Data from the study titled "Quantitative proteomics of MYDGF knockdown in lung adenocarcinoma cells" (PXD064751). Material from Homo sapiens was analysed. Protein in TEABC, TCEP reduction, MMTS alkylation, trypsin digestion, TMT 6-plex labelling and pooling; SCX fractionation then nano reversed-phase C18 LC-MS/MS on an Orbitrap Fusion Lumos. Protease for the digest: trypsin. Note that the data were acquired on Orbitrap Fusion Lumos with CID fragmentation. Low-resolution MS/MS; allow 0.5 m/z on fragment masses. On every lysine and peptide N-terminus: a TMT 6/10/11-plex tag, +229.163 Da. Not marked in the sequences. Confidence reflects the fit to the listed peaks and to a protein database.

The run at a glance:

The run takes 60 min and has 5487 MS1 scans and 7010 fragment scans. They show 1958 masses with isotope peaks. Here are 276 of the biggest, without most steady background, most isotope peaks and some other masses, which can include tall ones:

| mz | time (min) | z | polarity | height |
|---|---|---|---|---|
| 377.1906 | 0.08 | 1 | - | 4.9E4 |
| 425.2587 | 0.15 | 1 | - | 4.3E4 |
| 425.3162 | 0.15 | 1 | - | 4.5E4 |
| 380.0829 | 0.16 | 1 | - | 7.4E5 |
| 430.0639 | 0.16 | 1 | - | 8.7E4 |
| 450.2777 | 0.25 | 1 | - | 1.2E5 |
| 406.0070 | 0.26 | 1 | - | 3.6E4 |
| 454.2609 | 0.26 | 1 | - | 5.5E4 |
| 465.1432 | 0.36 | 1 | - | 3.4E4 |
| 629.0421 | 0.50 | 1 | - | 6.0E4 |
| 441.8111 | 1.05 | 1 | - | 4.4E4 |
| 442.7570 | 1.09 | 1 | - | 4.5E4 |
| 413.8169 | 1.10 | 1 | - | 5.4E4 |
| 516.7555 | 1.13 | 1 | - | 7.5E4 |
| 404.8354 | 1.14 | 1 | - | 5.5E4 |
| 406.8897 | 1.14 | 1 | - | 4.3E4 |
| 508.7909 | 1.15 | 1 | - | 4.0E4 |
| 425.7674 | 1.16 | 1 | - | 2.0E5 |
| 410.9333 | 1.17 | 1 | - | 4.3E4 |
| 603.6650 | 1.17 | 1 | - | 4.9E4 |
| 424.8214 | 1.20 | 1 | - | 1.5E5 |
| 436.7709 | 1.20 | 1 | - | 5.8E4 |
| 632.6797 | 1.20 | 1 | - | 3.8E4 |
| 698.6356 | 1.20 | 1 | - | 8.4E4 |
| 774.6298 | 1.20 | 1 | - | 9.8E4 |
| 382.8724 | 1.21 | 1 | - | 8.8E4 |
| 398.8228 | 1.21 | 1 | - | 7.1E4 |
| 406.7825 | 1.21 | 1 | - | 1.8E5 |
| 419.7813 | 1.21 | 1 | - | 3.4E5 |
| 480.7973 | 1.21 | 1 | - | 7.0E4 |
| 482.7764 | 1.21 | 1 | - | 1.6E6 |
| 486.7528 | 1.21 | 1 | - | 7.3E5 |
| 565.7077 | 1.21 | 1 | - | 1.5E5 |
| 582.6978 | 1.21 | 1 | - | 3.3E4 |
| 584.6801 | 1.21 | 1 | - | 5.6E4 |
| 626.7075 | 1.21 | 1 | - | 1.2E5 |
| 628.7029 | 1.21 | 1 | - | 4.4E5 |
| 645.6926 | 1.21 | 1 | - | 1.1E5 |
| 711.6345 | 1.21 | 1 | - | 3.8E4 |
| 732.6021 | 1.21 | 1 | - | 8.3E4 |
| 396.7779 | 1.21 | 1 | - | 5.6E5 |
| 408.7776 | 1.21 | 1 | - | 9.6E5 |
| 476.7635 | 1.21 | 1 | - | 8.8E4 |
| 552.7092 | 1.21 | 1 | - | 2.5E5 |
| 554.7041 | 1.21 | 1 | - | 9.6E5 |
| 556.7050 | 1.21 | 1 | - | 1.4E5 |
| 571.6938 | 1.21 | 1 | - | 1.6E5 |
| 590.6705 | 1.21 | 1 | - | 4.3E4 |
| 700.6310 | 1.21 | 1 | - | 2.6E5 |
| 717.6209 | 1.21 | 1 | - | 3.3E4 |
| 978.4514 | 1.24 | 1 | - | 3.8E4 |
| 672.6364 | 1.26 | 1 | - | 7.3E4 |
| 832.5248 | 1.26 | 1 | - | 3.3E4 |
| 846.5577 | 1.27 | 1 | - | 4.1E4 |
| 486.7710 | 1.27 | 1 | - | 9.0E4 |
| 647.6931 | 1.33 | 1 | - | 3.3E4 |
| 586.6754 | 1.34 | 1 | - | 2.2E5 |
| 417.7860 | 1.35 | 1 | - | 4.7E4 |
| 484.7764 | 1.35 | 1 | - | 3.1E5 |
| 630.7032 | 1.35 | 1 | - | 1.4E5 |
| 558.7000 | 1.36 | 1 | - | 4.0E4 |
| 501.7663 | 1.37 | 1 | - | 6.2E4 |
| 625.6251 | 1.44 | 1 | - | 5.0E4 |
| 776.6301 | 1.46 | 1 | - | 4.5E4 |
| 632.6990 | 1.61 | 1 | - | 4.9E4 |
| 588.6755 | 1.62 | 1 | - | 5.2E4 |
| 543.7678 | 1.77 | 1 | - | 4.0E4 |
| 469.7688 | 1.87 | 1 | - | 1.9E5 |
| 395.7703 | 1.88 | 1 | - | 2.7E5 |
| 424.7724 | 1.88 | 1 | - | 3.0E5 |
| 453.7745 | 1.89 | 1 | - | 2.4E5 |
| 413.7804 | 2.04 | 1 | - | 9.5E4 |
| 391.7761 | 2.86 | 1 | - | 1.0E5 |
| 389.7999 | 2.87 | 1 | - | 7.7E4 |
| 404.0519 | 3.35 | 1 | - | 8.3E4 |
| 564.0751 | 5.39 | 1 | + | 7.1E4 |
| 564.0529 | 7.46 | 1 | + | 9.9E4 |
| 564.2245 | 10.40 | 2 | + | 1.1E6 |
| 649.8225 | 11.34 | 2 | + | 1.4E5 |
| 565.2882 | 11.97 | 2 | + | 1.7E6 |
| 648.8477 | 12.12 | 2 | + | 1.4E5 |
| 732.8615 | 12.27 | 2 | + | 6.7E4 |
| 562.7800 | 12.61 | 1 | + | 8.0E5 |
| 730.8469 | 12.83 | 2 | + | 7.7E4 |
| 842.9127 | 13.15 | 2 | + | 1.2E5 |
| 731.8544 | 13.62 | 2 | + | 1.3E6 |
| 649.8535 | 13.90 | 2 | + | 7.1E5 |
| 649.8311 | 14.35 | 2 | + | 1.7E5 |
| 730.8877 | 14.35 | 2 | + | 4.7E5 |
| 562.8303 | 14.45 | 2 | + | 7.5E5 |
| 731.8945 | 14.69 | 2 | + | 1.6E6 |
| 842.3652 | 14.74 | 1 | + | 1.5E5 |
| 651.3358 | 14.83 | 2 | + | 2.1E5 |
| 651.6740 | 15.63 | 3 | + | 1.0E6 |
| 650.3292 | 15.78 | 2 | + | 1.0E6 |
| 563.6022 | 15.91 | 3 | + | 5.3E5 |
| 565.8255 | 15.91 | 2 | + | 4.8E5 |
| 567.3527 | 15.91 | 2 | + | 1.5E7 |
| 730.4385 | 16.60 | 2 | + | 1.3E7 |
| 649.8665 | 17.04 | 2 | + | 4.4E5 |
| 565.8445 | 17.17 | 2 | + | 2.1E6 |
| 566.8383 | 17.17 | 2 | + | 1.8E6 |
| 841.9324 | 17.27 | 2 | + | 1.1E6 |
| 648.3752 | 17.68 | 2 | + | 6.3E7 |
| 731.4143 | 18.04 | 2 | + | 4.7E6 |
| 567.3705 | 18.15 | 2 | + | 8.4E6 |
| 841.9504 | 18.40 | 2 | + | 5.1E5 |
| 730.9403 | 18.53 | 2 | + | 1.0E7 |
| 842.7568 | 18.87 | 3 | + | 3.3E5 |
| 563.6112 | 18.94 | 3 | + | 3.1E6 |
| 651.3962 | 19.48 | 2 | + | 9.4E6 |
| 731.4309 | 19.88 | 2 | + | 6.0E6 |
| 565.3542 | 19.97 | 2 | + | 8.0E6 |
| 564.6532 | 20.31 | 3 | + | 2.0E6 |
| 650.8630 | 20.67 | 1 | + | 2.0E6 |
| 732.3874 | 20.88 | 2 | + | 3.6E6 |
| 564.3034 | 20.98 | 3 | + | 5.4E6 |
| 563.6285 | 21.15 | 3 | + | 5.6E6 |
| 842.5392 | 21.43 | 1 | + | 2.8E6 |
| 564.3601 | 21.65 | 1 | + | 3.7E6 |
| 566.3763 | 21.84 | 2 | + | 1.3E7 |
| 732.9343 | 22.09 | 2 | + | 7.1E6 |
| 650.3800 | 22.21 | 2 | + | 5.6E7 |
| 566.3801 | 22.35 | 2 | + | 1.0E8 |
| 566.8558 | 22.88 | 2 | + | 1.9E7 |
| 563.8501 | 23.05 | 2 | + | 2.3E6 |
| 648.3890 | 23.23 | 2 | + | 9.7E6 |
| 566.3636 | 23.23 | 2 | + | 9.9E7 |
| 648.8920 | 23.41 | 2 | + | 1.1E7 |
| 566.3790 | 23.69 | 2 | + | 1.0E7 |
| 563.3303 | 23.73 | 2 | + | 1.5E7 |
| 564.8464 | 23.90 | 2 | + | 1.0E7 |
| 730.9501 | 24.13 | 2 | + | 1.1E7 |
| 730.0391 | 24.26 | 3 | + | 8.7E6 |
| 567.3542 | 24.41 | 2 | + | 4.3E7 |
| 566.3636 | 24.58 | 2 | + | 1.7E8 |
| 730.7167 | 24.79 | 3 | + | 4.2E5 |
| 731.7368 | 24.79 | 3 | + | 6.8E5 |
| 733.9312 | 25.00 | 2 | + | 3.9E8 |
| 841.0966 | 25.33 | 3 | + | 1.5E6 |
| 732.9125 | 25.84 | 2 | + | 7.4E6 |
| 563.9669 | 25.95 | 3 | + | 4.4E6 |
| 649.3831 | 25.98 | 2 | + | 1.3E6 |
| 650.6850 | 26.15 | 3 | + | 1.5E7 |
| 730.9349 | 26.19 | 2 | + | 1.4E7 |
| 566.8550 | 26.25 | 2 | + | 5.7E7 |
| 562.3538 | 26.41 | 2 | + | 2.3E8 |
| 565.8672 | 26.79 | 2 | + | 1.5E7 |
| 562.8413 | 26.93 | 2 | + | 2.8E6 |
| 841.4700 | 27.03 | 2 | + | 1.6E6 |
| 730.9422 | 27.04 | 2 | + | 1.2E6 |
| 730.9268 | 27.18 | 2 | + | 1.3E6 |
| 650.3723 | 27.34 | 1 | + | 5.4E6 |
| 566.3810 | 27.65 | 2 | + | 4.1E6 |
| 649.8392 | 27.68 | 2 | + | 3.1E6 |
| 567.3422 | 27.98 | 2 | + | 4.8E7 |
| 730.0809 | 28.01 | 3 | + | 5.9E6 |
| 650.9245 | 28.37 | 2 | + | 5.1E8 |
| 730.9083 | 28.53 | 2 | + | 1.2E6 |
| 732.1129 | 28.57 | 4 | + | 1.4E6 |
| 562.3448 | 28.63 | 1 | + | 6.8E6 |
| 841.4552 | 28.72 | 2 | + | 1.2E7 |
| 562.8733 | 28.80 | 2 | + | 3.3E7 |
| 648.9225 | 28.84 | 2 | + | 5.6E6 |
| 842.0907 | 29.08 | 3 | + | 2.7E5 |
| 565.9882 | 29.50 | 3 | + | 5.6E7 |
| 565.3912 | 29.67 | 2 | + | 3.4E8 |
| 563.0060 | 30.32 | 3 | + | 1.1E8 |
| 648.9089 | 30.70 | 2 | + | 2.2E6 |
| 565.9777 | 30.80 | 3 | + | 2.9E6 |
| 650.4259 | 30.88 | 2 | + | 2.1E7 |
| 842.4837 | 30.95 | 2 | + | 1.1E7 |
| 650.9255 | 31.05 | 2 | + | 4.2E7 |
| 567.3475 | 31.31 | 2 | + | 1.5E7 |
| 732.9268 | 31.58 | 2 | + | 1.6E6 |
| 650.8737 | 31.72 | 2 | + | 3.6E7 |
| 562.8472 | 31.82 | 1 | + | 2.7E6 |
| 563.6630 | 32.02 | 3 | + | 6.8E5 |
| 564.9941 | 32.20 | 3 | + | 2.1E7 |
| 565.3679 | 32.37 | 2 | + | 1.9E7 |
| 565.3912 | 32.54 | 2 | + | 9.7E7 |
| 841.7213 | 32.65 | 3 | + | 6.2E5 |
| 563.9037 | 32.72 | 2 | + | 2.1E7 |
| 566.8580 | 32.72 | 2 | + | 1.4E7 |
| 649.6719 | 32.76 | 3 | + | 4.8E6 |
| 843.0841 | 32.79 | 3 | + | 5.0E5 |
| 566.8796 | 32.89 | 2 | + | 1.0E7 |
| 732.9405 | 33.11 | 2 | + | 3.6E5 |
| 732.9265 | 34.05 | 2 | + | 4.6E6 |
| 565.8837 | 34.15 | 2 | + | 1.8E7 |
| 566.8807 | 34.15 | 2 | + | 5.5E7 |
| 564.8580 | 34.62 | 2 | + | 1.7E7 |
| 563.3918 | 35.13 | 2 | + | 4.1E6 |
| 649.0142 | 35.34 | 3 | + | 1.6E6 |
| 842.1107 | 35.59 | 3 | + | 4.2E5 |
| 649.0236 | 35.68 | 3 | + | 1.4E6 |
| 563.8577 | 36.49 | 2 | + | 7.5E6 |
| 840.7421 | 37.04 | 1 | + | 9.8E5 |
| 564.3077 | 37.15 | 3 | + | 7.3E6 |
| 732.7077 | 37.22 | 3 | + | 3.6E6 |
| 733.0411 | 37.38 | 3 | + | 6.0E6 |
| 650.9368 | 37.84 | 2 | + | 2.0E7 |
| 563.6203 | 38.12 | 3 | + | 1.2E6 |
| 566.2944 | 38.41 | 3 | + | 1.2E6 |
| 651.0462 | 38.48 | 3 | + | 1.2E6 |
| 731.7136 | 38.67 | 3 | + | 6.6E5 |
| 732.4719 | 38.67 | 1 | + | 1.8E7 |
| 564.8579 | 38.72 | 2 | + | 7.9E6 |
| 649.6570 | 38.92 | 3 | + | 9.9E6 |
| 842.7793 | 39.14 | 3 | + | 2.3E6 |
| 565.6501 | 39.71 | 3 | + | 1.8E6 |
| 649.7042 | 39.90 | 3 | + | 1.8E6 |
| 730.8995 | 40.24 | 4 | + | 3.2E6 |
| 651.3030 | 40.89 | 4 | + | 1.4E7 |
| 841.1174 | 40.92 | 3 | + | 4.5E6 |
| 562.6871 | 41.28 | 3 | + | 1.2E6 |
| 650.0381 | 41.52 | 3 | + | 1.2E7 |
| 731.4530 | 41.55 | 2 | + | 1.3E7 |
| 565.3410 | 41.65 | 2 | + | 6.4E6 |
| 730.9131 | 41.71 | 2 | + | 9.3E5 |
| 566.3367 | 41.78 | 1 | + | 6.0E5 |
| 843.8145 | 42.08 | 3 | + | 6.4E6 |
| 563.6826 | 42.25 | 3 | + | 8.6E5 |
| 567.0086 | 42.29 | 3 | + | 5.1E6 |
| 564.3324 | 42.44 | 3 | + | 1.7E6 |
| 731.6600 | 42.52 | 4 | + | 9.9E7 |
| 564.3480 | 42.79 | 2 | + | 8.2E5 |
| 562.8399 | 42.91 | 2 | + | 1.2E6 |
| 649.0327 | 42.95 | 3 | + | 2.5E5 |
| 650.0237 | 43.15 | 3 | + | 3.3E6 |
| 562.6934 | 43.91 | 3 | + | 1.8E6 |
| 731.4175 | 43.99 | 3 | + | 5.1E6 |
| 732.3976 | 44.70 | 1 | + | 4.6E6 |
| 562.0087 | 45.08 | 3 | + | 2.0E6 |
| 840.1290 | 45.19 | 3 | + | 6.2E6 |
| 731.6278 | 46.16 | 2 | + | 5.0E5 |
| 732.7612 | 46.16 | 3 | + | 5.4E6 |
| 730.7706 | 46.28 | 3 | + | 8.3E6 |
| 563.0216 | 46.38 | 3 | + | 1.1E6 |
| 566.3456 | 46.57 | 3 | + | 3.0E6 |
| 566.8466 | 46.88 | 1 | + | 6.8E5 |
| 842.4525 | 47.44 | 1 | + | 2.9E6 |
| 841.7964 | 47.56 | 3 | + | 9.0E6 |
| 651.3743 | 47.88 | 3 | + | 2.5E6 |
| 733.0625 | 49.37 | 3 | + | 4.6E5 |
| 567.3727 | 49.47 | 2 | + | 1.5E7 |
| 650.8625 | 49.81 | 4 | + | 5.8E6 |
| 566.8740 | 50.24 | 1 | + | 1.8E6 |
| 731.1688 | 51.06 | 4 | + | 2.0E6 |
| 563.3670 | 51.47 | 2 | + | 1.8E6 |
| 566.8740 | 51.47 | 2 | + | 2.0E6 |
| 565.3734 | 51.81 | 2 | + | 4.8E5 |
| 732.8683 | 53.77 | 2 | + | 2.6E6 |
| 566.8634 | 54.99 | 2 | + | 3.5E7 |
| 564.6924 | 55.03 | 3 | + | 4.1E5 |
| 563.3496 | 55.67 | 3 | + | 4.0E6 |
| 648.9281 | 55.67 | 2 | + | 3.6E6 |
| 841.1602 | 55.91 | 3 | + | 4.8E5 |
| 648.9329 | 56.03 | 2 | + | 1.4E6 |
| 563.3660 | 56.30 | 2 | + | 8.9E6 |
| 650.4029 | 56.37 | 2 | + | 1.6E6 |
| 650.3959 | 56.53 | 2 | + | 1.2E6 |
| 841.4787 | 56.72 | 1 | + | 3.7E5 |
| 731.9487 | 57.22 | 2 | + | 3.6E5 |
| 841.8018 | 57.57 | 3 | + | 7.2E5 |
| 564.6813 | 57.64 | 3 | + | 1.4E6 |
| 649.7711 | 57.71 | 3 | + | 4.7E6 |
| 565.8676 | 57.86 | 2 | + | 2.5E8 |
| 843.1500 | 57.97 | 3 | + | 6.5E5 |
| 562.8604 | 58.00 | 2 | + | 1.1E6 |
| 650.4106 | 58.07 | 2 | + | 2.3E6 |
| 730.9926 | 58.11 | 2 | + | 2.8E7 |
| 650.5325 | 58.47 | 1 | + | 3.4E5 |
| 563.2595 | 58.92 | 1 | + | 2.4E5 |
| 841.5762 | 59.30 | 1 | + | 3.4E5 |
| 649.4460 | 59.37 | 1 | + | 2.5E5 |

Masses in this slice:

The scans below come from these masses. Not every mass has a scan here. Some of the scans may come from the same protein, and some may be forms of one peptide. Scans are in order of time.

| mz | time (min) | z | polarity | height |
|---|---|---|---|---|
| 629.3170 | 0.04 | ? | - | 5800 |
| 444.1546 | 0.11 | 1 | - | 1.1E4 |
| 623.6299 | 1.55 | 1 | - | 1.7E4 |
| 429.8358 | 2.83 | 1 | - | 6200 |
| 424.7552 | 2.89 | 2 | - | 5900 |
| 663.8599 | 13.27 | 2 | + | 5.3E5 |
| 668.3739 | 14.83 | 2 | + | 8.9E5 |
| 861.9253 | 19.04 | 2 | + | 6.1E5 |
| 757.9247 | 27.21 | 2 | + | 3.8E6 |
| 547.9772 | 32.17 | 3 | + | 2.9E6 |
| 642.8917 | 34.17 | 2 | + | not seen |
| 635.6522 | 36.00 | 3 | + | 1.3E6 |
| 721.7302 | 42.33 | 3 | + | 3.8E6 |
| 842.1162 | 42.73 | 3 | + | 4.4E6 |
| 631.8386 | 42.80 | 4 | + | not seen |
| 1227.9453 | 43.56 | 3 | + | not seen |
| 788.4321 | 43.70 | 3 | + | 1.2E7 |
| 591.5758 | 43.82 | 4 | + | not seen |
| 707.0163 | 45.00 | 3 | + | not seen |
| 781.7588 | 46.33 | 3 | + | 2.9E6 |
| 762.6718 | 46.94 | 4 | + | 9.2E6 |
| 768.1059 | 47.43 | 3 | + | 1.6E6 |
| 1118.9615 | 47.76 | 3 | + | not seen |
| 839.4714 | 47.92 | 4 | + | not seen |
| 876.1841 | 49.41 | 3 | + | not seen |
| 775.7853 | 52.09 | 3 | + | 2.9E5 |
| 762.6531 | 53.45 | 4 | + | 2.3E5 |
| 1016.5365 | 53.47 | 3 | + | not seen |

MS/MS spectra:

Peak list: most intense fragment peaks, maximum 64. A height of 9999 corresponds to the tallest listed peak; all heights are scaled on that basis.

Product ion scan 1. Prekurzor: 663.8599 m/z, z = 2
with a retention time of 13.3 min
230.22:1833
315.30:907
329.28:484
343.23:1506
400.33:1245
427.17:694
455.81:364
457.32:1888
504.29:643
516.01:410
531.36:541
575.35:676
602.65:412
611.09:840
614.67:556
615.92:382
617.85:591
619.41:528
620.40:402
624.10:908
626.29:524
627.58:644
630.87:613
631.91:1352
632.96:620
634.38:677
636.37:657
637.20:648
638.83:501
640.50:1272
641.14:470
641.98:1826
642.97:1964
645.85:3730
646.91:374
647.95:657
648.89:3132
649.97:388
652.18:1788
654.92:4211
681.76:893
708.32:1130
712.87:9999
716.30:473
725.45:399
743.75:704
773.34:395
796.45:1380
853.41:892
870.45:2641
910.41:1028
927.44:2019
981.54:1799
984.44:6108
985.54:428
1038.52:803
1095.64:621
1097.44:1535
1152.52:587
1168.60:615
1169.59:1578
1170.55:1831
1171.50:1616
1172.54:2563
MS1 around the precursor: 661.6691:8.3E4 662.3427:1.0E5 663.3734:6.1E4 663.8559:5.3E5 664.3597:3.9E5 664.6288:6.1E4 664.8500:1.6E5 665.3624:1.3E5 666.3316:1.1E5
Labelled peaks: 315.30 [a1], 343.23 [b1], 400.33 [b2], 457.32 [b3], 531.36 [y7], 654.92 [precursor-H2O^2], 716.30 [y10], 725.45 [b7], 773.34 [y11], 796.45 [b8], 853.41 [b9 or y12-NH3], 870.45 [y12], 910.41 [b10 or y13-NH3], 927.44 [y13], 981.54 [b11], 984.44 [y14], 985.54 [y14 M+1], 1038.52 [b12], 1095.64 [b13], 1152.52 [b14]
Peptide call: LGGPGGGAGGAGGGR
Chance of being right: 99%

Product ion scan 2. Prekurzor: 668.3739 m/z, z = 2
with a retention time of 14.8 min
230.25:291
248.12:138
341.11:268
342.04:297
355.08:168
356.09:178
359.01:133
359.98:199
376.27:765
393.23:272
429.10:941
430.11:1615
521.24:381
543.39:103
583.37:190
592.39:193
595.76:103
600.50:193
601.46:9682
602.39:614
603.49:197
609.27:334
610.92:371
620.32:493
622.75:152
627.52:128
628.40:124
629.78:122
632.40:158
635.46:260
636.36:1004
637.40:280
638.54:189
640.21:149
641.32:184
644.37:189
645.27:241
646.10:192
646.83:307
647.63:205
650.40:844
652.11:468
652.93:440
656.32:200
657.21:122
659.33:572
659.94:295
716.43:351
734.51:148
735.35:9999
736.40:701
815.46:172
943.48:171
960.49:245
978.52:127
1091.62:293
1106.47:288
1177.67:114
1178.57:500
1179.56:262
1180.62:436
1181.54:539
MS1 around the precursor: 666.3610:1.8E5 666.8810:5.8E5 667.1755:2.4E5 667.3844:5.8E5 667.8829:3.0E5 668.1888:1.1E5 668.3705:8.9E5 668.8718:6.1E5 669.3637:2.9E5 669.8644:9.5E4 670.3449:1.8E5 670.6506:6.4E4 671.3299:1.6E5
Labelled peaks: 376.27 [y1], 393.23 [b1], 521.24 [b2], 601.46 [y3], 620.32 [b3], 659.33 [precursor-H2O^2], 716.43 [y4], 735.35 [b4], 736.40 [b4 M+1], 960.49 [b6]
Peptide call: M(diox)QVDPQK
Chance of being right: 90%

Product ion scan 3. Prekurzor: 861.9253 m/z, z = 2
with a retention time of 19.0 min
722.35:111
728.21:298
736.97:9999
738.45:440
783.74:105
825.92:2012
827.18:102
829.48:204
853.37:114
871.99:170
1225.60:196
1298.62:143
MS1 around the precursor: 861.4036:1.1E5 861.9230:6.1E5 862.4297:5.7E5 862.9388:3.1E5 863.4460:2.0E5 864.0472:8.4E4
Labelled peaks: none
Peptide call: unassigned

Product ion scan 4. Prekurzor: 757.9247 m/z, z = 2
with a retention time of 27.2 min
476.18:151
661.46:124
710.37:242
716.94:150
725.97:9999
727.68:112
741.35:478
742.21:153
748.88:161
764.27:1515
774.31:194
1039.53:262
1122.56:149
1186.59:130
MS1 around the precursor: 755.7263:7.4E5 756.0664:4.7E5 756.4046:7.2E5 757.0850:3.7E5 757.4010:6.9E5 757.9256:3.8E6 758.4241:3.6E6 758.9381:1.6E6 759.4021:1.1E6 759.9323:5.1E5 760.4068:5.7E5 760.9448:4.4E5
Labelled peaks: 476.18 [y4], 741.35 [y7], 742.21 [y7 M+1], 1039.53 [b8]
Peptide call: VGQM(ox)LPPAPGFR
Chance of being right: 90%

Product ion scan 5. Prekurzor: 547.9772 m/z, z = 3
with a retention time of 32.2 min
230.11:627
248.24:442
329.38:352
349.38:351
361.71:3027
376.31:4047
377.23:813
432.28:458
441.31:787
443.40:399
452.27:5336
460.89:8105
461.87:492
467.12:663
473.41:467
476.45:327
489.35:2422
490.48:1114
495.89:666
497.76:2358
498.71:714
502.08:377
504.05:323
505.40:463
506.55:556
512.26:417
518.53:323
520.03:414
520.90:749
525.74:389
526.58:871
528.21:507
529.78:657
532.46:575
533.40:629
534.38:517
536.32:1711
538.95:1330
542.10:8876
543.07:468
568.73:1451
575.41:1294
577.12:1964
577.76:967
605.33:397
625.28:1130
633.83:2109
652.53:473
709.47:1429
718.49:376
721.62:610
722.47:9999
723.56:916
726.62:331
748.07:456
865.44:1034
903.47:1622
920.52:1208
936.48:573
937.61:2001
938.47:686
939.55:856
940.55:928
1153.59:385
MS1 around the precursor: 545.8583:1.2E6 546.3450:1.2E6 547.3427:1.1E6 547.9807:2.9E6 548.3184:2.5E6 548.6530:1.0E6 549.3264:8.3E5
Labelled peaks: 329.38 [b1], 361.71 [b4^2], 376.31 [y1], 377.23 [y1 M+1], 460.89 [y6^2], 476.45 [b2], 489.35 [y2], 495.89 [b7^2], 542.10 [precursor-H2O^3], 575.41 [b3], 577.12 [b8^2], 633.83 [b9^2], 652.53 [y3], 709.47 [y4], 722.47 [b4], 723.56 [b4 M+1], 903.47 [y6-NH3], 920.52 [y6], 1153.59 [b8]
Peptide call: VFVM(ox)PNGM(diox)LK
Chance of being right: 90%

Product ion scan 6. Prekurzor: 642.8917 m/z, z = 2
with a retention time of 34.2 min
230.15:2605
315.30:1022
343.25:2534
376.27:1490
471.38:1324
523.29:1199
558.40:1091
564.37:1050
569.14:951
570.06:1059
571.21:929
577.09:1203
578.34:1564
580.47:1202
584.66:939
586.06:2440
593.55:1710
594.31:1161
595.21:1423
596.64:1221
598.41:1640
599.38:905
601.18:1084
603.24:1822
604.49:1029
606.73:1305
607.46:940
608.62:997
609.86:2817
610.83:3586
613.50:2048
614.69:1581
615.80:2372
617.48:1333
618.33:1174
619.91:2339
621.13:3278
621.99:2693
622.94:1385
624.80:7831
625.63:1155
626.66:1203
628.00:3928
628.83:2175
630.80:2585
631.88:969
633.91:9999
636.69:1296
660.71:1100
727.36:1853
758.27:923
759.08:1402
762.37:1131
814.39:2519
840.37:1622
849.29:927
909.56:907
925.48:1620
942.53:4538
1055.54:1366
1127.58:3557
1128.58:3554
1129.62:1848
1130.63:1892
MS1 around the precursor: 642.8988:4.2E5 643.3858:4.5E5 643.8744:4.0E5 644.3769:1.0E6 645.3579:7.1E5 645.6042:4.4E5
Labelled peaks: 315.30 [a1], 343.25 [b1], 376.27 [y1], 471.38 [b2], 523.29 [y2], 558.40 [b3], 598.41 [b4-NH3], 633.91 [precursor-H2O^2], 727.36 [y4], 762.37 [b5], 814.39 [y5], 909.56 [b6], 925.48 [y6-NH3], 942.53 [y6]
Peptide call: IQSGFFK
Chance of being right: 98%

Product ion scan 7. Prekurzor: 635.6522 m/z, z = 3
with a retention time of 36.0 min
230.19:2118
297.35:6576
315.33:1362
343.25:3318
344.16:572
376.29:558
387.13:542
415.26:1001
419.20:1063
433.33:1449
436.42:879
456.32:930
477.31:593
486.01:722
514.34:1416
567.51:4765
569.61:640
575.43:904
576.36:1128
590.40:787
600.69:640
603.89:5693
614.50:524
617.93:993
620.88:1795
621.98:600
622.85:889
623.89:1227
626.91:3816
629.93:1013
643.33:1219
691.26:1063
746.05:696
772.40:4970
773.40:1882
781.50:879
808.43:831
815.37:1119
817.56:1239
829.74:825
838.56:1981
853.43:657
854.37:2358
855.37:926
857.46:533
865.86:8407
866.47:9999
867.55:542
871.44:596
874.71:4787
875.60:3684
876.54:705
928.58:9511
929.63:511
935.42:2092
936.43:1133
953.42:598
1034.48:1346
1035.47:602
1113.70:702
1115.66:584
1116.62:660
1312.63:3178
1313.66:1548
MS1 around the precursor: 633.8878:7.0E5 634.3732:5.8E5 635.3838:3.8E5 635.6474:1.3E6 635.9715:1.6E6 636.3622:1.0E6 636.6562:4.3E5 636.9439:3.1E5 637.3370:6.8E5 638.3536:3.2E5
Labelled peaks: 297.35 [y4^2], 415.26 [b2], 436.42 [y6^2], 486.01 [y7^2], 514.34 [b3], 567.51 [y8^2], 576.36 [y4-NH3], 590.40 [b8-H2O^2], 622.85 [y9-H2O^2], 629.93 [precursor-H2O^3], 643.33 [b4], 691.26 [y5-NH3], 746.05 [y11^2], 772.40 [b5], 773.40 [b5 M+1], 781.50 [y12^2], 808.43 [b11^2], 853.43 [y6-H2O], 854.37 [y6-NH3], 855.37 [y6-NH3 M+1], 865.86 [b12^2], 871.44 [y6], 935.42 [b6], 936.43 [b6 M+1], 953.42 [y7-NH3], 1034.48 [b7], 1035.47 [b7 M+1], 1312.63 [b9], 1313.66 [b9 M+1]
Peptide call: NAVEEYVYDFRDR
Chance of being right: 99%

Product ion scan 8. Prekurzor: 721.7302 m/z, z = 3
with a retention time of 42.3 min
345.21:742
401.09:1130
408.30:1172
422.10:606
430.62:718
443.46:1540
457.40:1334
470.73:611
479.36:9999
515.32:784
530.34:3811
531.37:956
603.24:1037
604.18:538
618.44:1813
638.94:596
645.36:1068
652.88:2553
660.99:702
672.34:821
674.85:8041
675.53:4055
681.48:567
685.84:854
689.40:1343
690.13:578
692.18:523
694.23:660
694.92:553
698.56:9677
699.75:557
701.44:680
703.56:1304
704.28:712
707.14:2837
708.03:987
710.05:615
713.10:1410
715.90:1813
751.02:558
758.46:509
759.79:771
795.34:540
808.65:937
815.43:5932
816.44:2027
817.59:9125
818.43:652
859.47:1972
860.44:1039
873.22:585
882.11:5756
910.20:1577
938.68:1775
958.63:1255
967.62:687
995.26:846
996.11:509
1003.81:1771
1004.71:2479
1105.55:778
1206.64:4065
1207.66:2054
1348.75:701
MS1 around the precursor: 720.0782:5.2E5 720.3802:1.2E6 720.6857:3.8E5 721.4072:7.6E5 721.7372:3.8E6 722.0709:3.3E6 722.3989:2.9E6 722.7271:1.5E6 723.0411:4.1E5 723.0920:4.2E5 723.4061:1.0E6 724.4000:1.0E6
Labelled peaks: 345.21 [b1], 401.09 [y3], 479.36 [b7^2], 515.32 [b3], 530.34 [y4], 531.37 [y4 M+1], 603.24 [b9^2], 645.36 [y5], 703.56 [b11^2], 715.90 [precursor-H2O^3], 751.02 [b12-H2O^2], 758.46 [y6], 759.79 [b12^2], 808.65 [b13-H2O^2], 817.59 [b13^2], 859.47 [y7], 860.44 [y7 M+1], 882.11 [b14^2], 910.20 [y16^2], 938.68 [b15^2], 958.63 [y8], 995.26 [b16^2], 1105.55 [y9], 1206.64 [y10], 1207.66 [y10 M+1]
Peptide call: DAVRGNDTFVTLDEILR
Chance of being right: 99%

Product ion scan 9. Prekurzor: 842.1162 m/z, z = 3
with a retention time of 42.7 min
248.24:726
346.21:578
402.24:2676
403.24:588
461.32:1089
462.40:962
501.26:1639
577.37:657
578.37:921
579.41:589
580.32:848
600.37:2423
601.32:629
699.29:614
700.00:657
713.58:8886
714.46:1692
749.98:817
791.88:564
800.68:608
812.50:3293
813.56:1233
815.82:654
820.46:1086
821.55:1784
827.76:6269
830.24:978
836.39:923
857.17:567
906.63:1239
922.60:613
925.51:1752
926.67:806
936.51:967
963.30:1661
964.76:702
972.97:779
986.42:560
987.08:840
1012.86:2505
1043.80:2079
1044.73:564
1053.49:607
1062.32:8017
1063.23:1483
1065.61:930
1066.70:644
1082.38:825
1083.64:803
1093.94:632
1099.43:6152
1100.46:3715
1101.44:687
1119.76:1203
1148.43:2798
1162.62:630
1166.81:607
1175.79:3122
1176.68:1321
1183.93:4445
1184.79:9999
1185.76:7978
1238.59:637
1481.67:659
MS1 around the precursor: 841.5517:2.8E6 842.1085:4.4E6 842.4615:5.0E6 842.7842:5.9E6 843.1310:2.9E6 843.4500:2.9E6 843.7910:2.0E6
Labelled peaks: 402.24 [b2], 403.24 [b2 M+1], 501.26 [b3], 600.37 [b4], 601.32 [b4 M+1], 713.58 [b11^2], 749.98 [y13^2], 800.68 [y14^2], 812.50 [b6], 813.56 [b6 M+1], 836.39 [precursor-H2O^3], 857.17 [y15^2], 906.63 [y16^2], 925.51 [b7], 926.67 [b7 M+1], 936.51 [b16^2], 963.30 [y17^2], 986.42 [b17^2], 1012.86 [y18^2], 1043.80 [b18^2], 1062.32 [y19^2], 1065.61 [b9-H2O], 1066.70 [b9-H2O M+1], 1083.64 [b9], 1093.94 [b19^2], 1099.43 [y10], 1100.46 [y10 M+1], 1119.76 [y20^2], 1166.81 [b20-H2O^2], 1175.79 [b20^2], 1238.59 [y11-NH3], 1481.67 [y13-NH3]
Peptide call: GDVVIVLTGWRPGSGFTNTM(diox)R
Chance of being right: 85%

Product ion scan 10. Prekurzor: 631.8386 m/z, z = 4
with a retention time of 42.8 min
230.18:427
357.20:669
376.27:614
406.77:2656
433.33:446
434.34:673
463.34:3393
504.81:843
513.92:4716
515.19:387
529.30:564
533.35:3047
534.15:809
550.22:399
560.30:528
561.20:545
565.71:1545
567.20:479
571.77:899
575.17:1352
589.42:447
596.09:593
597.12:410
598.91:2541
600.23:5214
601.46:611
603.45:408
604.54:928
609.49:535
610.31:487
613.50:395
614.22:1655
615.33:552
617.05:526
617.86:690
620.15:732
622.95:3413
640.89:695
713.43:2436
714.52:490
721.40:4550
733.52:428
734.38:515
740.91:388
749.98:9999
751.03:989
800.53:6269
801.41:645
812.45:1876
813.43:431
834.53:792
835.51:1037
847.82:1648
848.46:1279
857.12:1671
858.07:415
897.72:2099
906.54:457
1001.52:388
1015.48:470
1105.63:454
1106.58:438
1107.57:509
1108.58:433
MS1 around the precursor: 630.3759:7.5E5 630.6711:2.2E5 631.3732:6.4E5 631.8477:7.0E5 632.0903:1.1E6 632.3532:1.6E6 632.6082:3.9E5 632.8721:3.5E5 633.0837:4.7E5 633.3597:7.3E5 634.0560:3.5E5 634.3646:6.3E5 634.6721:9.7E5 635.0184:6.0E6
Labelled peaks: 406.77 [b6^2], 463.34 [b7^2], 513.92 [b8^2], 550.22 [y10^2], 571.77 [y15^3], 600.23 [b4], 713.43 [b5 or b11^2], 721.40 [y12^2], 749.98 [y13^2], 800.53 [y14^2], 812.45 [b6], 813.43 [b6 M+1], 847.82 [y15-H2O^2], 857.12 [y15^2], 906.54 [y16^2]
Peptide call: GDVVIVLTGWRPGSGFTNTM(diox)R
Chance of being right: 35%

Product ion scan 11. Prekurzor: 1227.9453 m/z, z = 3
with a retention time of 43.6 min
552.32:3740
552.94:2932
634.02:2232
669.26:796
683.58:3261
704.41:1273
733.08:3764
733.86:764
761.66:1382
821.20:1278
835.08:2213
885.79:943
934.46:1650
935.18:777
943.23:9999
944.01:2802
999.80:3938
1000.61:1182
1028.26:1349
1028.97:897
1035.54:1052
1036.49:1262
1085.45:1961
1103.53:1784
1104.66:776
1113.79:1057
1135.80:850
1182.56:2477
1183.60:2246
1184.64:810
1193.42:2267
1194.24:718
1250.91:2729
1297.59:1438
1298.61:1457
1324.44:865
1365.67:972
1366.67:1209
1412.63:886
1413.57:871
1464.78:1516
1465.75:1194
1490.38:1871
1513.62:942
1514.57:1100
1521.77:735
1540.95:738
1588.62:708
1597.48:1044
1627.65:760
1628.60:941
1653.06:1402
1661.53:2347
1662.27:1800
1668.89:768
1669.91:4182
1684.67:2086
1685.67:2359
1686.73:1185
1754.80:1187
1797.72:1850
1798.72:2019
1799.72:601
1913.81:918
Labelled peaks: 552.32 [b6^2], 634.02 [b7^2], 683.58 [b8^2], 704.41 [y5], 733.08 [b9^2], 761.66 [b10^2], 835.08 [b11^2], 934.46 [y7], 943.23 [b13^2], 999.80 [b14^2], 1028.26 [b15^2], 1035.54 [y8], 1085.45 [b16^2 or b6-H2O], 1103.53 [b6], 1104.66 [b6 M+1], 1135.80 [b17^2], 1182.56 [y9], 1183.60 [y9 M+1], 1193.42 [b18^2], 1250.91 [b19^2], 1297.59 [y10], 1298.61 [y10 M+1], 1324.44 [b20^2], 1365.67 [b8], 1412.63 [y11], 1413.57 [y11 M+1], 1464.78 [b9], 1465.75 [b9 M+1], 1513.62 [y12], 1514.57 [y12 M+1], 1521.77 [b10], 1627.65 [y13], 1628.60 [y13 M+1], 1661.53 [b26^2], 1668.89 [b11], 1684.67 [y14], 1685.67 [y14 M+1], 1754.80 [b27^2], 1797.72 [y15], 1798.72 [y15 M+1]
Peptide call: DGKTQDYVVGFTDLGNTDDFTTETLEWR
Chance of being right: 99%

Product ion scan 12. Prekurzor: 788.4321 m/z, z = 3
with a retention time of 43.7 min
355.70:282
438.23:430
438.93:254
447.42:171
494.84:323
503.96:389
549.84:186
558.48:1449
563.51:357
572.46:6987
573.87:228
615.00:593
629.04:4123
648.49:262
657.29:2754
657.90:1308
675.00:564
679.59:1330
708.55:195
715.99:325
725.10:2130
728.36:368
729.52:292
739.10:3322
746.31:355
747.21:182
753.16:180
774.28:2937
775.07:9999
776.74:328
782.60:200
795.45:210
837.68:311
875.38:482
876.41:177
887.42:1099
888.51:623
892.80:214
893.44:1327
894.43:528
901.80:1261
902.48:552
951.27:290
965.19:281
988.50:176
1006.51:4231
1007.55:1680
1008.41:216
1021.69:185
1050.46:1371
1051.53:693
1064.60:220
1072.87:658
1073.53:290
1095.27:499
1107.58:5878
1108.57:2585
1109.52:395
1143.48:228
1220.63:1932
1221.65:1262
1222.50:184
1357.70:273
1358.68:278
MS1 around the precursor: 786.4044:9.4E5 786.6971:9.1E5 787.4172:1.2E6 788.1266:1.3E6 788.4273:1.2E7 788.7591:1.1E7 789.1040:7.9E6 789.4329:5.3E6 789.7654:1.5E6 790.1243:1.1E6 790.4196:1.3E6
Labelled peaks: 572.46 [b8^2], 629.04 [b9^2], 657.29 [b10^2], 679.59 [y11^2], 728.36 [b5-H2O], 739.10 [b11^2], 746.31 [b5], 747.21 [b5 M+1], 774.28 [y6], 795.45 [b12^2], 875.38 [b6-H2O], 887.42 [y7], 888.51 [y7 M+1], 893.44 [b6], 965.19 [b15^2], 1006.51 [b7], 1007.55 [b7 M+1], 1050.46 [y8], 1051.53 [y8 M+1], 1095.27 [b17^2], 1107.58 [y9], 1108.57 [y9 M+1], 1143.48 [b8], 1220.63 [y10], 1221.65 [y10 M+1], 1357.70 [y11], 1358.68 [y11 M+1]
Peptide call: EAQTSFLHLGYLPNQLFR
Chance of being right: 99%

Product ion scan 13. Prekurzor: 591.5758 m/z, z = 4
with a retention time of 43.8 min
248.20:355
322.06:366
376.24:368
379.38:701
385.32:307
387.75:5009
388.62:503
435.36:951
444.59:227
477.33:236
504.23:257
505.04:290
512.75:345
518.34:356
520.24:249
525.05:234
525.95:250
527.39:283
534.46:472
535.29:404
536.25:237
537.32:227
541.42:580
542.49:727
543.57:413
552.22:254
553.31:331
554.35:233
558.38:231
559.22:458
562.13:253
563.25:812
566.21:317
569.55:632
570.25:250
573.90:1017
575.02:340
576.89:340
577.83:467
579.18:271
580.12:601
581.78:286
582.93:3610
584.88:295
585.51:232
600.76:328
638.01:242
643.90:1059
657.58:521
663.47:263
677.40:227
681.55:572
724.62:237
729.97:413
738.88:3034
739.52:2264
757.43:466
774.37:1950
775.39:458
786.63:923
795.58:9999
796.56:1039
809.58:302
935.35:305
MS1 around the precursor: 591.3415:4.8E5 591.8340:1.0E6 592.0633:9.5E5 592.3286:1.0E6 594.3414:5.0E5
The same neutral mass as scan 12, at another charge and at about the same time. Shared peaks include that scan's b11^2, b12^2 and y6.
Labelled peaks: 322.06 [y2], 387.75 [y6^2], 435.36 [y3], 558.38 [b3], 563.25 [y4], 677.40 [y5], 738.88 [b11^2], 774.37 [y6], 775.39 [y6 M+1], 786.63 [b12-H2O^2], 795.58 [b12^2]
Peptide call: EAQTSFLHLGYLPNQLFR
Chance of being right: 99%

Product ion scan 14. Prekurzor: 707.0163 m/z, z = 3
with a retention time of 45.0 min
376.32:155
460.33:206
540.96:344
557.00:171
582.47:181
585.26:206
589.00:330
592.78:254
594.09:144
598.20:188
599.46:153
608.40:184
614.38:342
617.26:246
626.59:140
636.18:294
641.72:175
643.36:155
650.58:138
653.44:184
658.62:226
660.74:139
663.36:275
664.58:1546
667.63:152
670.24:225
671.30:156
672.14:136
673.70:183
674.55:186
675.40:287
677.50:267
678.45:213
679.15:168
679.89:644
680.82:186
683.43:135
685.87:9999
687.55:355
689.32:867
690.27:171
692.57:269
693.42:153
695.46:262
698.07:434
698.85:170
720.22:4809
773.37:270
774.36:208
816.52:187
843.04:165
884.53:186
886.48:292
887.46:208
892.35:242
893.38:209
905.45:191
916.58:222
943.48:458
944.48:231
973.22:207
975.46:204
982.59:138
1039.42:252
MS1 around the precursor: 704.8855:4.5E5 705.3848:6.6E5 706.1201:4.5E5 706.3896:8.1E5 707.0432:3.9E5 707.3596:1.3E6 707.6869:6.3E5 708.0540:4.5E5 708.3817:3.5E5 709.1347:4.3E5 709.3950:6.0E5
Labelled peaks: 460.33 [b2], 540.96 [b8^2], 589.00 [y8^2], 614.38 [b9^2], 617.26 [y9^2], 773.37 [b5], 886.48 [b6], 887.46 [b6 M+1], 892.35 [y6], 916.58 [b13^2], 943.48 [b7], 944.48 [b7 M+1], 1039.42 [y7]
Peptide call: DDLEALGHM(ox)FM(ox)YFLR
Chance of being right: 90%

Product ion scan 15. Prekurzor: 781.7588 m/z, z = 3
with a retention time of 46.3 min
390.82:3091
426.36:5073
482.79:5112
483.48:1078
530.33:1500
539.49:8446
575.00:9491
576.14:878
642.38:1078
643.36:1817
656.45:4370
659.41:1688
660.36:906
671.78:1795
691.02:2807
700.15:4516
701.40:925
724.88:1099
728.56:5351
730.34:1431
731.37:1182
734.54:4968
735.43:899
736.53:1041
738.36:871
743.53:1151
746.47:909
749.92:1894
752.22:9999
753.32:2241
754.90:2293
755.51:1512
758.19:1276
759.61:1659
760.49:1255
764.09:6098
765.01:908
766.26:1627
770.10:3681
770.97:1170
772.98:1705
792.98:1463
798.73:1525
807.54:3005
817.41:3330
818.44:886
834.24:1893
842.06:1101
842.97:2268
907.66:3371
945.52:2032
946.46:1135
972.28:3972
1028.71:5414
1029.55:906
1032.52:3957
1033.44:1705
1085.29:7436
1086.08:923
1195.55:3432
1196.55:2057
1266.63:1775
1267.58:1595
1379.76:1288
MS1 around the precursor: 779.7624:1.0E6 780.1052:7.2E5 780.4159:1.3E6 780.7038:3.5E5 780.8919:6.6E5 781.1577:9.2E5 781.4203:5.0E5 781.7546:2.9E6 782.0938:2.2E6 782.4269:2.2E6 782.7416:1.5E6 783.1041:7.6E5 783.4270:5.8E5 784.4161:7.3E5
Labelled peaks: 390.82 [b5^2], 426.36 [b6^2], 482.79 [b7^2], 530.33 [y4], 539.49 [b8^2], 575.00 [b9^2], 642.38 [y5-NH3], 643.36 [b4], 656.45 [b10^2], 659.41 [y5], 660.36 [y5 M+1], 700.15 [b11^2], 730.34 [y6], 754.90 [b12-H2O^2], 764.09 [b12^2], 807.54 [b13^2], 817.41 [y7], 818.44 [y7 M+1], 842.97 [b14^2], 907.66 [b15^2], 945.52 [y8], 972.28 [b16^2], 1028.71 [b17^2], 1032.52 [y9], 1033.44 [y9 M+1], 1085.29 [b18^2], 1195.55 [y10], 1196.55 [y10 M+1], 1266.63 [y11], 1267.58 [y11 M+1], 1379.76 [y12]
Peptide call: QDAVHAILAYSQSAEELLR
Chance of being right: 99%

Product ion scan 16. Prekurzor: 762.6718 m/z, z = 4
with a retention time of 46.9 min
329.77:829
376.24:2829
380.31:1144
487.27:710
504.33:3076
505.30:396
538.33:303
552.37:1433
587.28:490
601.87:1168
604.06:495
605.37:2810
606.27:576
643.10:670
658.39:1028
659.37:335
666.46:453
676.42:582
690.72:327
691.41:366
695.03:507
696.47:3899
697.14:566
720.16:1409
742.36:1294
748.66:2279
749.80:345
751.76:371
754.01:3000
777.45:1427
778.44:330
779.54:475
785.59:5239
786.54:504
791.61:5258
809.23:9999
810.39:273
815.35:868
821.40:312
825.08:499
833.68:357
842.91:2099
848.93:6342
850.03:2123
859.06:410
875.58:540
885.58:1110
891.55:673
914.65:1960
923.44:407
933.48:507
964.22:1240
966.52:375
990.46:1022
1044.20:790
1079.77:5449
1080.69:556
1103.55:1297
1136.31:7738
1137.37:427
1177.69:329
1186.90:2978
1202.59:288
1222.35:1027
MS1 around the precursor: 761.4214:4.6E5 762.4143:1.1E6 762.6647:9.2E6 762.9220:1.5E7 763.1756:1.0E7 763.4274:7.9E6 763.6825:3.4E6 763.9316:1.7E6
Labelled peaks: none
Peptide call: unassigned

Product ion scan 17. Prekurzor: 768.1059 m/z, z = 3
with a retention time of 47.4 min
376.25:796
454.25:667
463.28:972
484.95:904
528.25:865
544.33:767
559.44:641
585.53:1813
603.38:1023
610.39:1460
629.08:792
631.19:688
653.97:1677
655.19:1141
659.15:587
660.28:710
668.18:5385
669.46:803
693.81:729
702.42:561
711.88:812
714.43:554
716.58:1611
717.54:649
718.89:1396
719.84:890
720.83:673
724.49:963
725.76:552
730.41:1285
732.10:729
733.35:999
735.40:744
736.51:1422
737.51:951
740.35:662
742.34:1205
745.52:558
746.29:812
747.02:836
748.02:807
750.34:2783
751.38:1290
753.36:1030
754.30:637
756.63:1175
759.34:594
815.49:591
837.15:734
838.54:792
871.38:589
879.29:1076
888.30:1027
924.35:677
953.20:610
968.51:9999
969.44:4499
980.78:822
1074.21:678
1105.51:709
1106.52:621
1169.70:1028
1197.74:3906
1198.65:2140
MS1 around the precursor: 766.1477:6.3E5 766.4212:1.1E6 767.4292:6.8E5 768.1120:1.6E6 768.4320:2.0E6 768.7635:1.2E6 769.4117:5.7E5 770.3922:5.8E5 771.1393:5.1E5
Labelled peaks: 484.95 [y8^2], 528.25 [y4], 544.33 [y9-H2O^2], 603.38 [b3], 668.18 [b9^2], 716.58 [b10^2 or b4], 724.49 [y6-H2O], 735.40 [y12-H2O^2], 742.34 [y6], 815.49 [b5], 871.38 [y7], 888.30 [b13^2], 968.51 [y8], 969.44 [y8 M+1], 980.78 [y16^2], 1105.51 [y9], 1106.52 [y9 M+1], 1197.74 [b8], 1198.65 [b8 M+1]
Peptide call: LIFIVD(-h2o)VWHPELTPQQR
Chance of being right: 85%

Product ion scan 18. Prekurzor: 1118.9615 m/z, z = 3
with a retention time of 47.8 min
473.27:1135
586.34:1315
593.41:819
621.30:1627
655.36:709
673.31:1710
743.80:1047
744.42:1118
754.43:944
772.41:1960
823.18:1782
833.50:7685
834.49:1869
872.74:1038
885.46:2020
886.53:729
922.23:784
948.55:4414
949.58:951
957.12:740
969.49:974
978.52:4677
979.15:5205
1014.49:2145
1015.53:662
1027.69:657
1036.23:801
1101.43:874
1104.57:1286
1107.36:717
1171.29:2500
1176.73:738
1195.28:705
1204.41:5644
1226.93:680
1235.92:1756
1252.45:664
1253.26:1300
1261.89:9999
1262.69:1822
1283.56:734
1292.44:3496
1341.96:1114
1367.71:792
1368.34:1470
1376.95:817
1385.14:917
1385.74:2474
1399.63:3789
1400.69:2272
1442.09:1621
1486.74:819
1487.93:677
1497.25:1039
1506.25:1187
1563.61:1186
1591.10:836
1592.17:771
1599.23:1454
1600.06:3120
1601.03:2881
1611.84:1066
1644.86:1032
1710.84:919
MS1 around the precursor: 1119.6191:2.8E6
Labelled peaks: 473.27 [b2], 586.34 [b3], 593.41 [b9^2], 621.30 [y4], 655.36 [b4-H2O], 673.31 [b4], 744.42 [a5 or y12^2], 754.43 [b5-H2O], 772.41 [b5], 823.18 [y14^2], 833.50 [y6], 834.49 [y6 M+1], 872.74 [y15^2], 885.46 [b6], 886.53 [b6 M+1], 922.23 [y16^2], 948.55 [y7], 949.58 [y7 M+1], 969.49 [y17-H2O^2], 978.52 [y17^2], 1014.49 [b7], 1015.53 [b7 M+1], 1036.23 [y18^2], 1171.29 [y21^2], 1176.73 [y9], 1195.28 [b21-H2O^2], 1204.41 [b21^2], 1235.92 [y22^2], 1261.89 [b22^2], 1292.44 [y23^2], 1341.96 [y24^2], 1367.71 [b24^2], 1385.74 [y25^2], 1399.63 [b11], 1400.69 [b11 M+1], 1442.09 [y26^2], 1486.74 [y12], 1487.93 [y12 M+1], 1497.25 [y27-NH3^2 or y27-H2O^2], 1506.25 [y27^2], 1611.84 [b13], 1644.86 [y14], 1710.84 [b14]
Peptide call: DQLSVLENGVDIVVGTPGRLDDLVSTGK
Chance of being right: 99%

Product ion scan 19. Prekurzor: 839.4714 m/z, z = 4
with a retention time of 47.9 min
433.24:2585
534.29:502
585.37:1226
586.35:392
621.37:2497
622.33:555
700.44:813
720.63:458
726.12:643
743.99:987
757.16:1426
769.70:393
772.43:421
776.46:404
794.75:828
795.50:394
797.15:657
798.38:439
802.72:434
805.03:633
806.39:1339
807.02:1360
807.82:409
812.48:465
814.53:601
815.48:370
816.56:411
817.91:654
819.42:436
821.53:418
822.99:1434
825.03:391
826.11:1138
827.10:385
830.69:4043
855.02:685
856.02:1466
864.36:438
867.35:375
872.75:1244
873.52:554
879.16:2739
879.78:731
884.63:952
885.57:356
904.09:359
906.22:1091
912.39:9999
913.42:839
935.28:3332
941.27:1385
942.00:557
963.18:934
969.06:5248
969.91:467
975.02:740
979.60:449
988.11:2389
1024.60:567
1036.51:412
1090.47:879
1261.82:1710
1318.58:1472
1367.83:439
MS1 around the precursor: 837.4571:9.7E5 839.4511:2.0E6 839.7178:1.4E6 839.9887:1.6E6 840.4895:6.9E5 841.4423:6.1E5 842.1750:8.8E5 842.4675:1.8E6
The same neutral mass as scan 18, in a different charge state and at about the same time. Recurring here: that scan's b5, b22^2, b24^2, y4, y14^2 and y15^2.
Labelled peaks: 433.24 [y2], 534.29 [y3], 621.37 [y4], 622.33 [y4 M+1], 700.44 [b11^2], 720.63 [y5], 743.99 [y12^2], 757.16 [b12^2], 772.43 [b5], 794.75 [y13^2], 816.56 [y6-NH3], 822.99 [y14^2], 856.02 [b14^2], 872.75 [y15^2], 884.63 [b15^2], 935.28 [b16^2], 1090.47 [b19^2], 1261.82 [b22^2], 1318.58 [b23^2], 1367.83 [b24^2]
Peptide call: DQLSVLENGVDIVVGTPGRLDDLVSTGK
Chance of being right: 99%

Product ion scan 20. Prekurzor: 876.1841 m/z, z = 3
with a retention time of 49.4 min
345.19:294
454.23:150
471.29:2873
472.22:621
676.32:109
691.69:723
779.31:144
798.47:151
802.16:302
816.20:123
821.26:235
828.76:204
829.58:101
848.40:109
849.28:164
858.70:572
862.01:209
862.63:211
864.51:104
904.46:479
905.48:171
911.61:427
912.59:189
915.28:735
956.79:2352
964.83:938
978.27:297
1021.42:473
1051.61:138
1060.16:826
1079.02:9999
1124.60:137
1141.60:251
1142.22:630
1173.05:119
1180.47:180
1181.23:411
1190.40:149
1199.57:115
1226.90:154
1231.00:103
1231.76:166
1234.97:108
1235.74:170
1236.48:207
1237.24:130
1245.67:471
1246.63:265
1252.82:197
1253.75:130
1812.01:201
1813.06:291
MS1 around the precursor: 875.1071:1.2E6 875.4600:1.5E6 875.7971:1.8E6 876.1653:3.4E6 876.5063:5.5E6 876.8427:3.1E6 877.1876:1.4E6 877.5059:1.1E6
Labelled peaks: 345.19 [b1], 471.29 [y4], 472.22 [y4 M+1], 676.32 [b4], 691.69 [y10^2], 798.47 [y7], 802.16 [b10^2], 858.70 [b11^2], 862.01 [y13^2], 904.46 [b6], 905.48 [b6 M+1], 911.61 [y8], 912.59 [y8 M+1], 915.28 [b12^2], 964.83 [b13^2], 1021.42 [b14^2], 1079.02 [b15^2], 1141.60 [y18^2], 1245.67 [b9], 1246.63 [b9 M+1], 1812.01 [b12-NH3]
Peptide call: DPYALDLIDKLLVLDPAQR
Chance of being right: 99%

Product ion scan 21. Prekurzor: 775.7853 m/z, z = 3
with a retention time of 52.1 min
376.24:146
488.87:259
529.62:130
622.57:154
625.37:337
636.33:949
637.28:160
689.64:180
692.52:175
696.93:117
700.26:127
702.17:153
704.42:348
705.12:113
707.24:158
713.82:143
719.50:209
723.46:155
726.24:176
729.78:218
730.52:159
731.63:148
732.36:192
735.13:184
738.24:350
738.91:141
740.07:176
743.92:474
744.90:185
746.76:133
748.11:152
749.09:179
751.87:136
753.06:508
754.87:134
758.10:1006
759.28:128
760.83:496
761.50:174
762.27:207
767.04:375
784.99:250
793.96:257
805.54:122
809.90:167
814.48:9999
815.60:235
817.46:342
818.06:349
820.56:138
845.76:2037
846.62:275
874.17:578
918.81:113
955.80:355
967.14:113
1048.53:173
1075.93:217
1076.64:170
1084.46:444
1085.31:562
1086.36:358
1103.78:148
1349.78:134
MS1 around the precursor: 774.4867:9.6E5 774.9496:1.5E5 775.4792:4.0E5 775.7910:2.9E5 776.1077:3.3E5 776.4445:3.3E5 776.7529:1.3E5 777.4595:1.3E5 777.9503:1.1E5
Labelled peaks: 488.87 [b6^2], 636.33 [b3], 637.28 [b3 M+1], 704.42 [b10^2], 760.83 [b11^2], 817.46 [b12^2], 845.76 [y14^2], 874.17 [b13^2], 955.80 [b14^2]
Peptide call: YQDAIRVFANILLYIQR
Chance of being right: 99%

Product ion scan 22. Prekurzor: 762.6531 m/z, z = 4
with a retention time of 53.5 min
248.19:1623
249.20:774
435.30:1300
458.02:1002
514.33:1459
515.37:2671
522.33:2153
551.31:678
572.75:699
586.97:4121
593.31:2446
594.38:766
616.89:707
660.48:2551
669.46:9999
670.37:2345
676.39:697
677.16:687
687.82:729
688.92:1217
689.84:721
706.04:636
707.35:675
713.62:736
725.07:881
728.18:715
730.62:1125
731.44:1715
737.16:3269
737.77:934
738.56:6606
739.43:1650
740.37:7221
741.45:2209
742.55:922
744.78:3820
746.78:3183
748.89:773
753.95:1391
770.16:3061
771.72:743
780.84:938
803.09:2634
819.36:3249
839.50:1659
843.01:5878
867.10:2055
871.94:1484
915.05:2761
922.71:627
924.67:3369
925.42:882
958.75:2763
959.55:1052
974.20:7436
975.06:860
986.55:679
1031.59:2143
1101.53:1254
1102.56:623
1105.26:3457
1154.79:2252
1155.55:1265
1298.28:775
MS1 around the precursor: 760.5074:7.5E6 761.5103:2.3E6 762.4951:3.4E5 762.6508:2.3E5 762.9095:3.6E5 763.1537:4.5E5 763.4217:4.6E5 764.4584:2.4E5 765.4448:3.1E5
Labelled peaks: 435.30 [y3], 522.33 [y4], 551.31 [y9^2], 586.97 [b6^2], 593.31 [y5], 594.38 [y5 M+1], 660.48 [b7^2], 688.92 [b8^2], 738.56 [b9^2], 740.37 [y6], 741.45 [y6 M+1], 803.09 [b10^2], 839.50 [y7], 867.10 [b11^2], 924.67 [b12^2], 974.20 [b13^2], 986.55 [y8], 1031.59 [b14^2], 1101.53 [y9], 1102.56 [y9 M+1], 1105.26 [b15^2], 1154.79 [b16^2 or b6-H2O], 1298.28 [b19-H2O^2]
Peptide call: DIQ(deam)DLKFGVEQDVDM(ox)VFASFIR
Chance of being right: 80%

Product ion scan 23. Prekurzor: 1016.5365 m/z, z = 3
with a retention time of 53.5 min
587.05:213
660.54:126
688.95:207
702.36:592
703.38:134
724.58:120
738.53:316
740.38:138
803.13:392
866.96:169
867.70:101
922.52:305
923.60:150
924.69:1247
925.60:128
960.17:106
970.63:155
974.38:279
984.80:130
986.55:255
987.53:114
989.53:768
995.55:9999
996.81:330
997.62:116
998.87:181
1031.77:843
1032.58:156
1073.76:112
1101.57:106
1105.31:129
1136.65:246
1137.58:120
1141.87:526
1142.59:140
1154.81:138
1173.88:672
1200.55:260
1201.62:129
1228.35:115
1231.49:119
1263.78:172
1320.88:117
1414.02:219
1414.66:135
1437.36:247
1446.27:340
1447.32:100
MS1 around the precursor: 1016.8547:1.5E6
Labelled peaks: 688.95 [b8^2], 702.36 [b4], 703.38 [b4 M+1], 738.53 [b9^2], 803.13 [b10^2], 924.69 [b12^2], 974.38 [b13^2], 986.55 [y8], 987.53 [y8 M+1], 1031.77 [b14^2], 1173.88 [y18^2], 1200.55 [y10], 1201.62 [y10 M+1], 1437.36 [b21^2]
Peptide call: DIQ(deam)DLKFGVEQDVDM(ox)VFASFIR
Chance of being right: 95%

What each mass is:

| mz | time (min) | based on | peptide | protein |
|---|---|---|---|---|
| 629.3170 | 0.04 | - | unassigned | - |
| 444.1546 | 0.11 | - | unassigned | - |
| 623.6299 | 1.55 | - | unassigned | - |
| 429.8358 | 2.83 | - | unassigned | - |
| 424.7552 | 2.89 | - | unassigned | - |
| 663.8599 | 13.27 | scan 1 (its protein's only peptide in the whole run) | LGGPGGGAGGAGGGR | NFATC4 (rests on one peptide) |
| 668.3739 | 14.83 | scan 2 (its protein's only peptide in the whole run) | M(diox)QVDPQK | SLC25A3 (rests on one peptide) |
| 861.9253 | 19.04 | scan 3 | unassigned | - |
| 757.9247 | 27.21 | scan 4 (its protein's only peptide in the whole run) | VGQM(ox)LPPAPGFR | PATL1 (rests on one peptide) |
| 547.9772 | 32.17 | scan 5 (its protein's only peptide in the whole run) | VFVM(ox)PNGM(diox)LK | PSME3 (rests on one peptide) |
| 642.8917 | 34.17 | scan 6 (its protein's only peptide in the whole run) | IQSGFFK | PPP1R12B (rests on one peptide) |
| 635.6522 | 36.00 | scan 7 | NAVEEYVYDFRDR | HSPA4L |
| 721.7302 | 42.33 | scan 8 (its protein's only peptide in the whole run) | DAVRGNDTFVTLDEILR | MRE11 (rests on one peptide) |
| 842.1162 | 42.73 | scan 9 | GDVVIVLTGWRPGSGFTNTM(diox)R | PKM |
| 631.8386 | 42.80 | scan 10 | GDVVIVLTGWRPGSGFTNTM(diox)R (only a guess) | PKM, if the peptide is right |
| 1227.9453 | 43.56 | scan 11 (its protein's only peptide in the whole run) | DGKTQDYVVGFTDLGNTDDFTTETLEWR | TXNDC9 (rests on one peptide) |
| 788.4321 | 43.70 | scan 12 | EAQTSFLHLGYLPNQLFR | DDX1 |
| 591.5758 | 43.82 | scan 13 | EAQTSFLHLGYLPNQLFR | DDX1 |
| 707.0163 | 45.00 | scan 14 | DDLEALGHM(ox)FM(ox)YFLR | CSNK1G1 (or a close relative) |
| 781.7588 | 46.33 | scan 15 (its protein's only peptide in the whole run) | QDAVHAILAYSQSAEELLR | C3orf38 (rests on one peptide) |
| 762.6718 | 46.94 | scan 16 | unassigned | - |
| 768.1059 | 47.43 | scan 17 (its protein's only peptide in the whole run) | LIFIVD(-h2o)VWHPELTPQQR | ASPH (rests on one peptide) |
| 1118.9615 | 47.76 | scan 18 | DQLSVLENGVDIVVGTPGRLDDLVSTGK | DDX1 |
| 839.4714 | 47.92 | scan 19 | DQLSVLENGVDIVVGTPGRLDDLVSTGK | DDX1 |
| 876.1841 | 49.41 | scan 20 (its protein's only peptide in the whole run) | DPYALDLIDKLLVLDPAQR | CDK9 (rests on one peptide) |
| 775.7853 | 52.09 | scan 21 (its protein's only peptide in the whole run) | YQDAIRVFANILLYIQR | EIF3L (rests on one peptide) |
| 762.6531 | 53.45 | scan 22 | DIQ(deam)DLKFGVEQDVDM(ox)VFASFIR (uncertain) | PKM, if the peptide is right |
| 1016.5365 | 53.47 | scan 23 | DIQ(deam)DLKFGVEQDVDM(ox)VFASFIR | PKM |

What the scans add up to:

- Scans 9 and 23: 2 peptides of Pyruvate kinase PKM (PKM, P14618). These scans cover residues 225-246 and 506-526 of its 531 residues. Scans 10 and 22 may belong here too.
- Scans 12, 13, 18 and 19: 2 peptides of ATP-dependent RNA helicase DDX1 (DDX1, Q92499). These scans cover residues 331-358 and 721-738 of its 740 residues.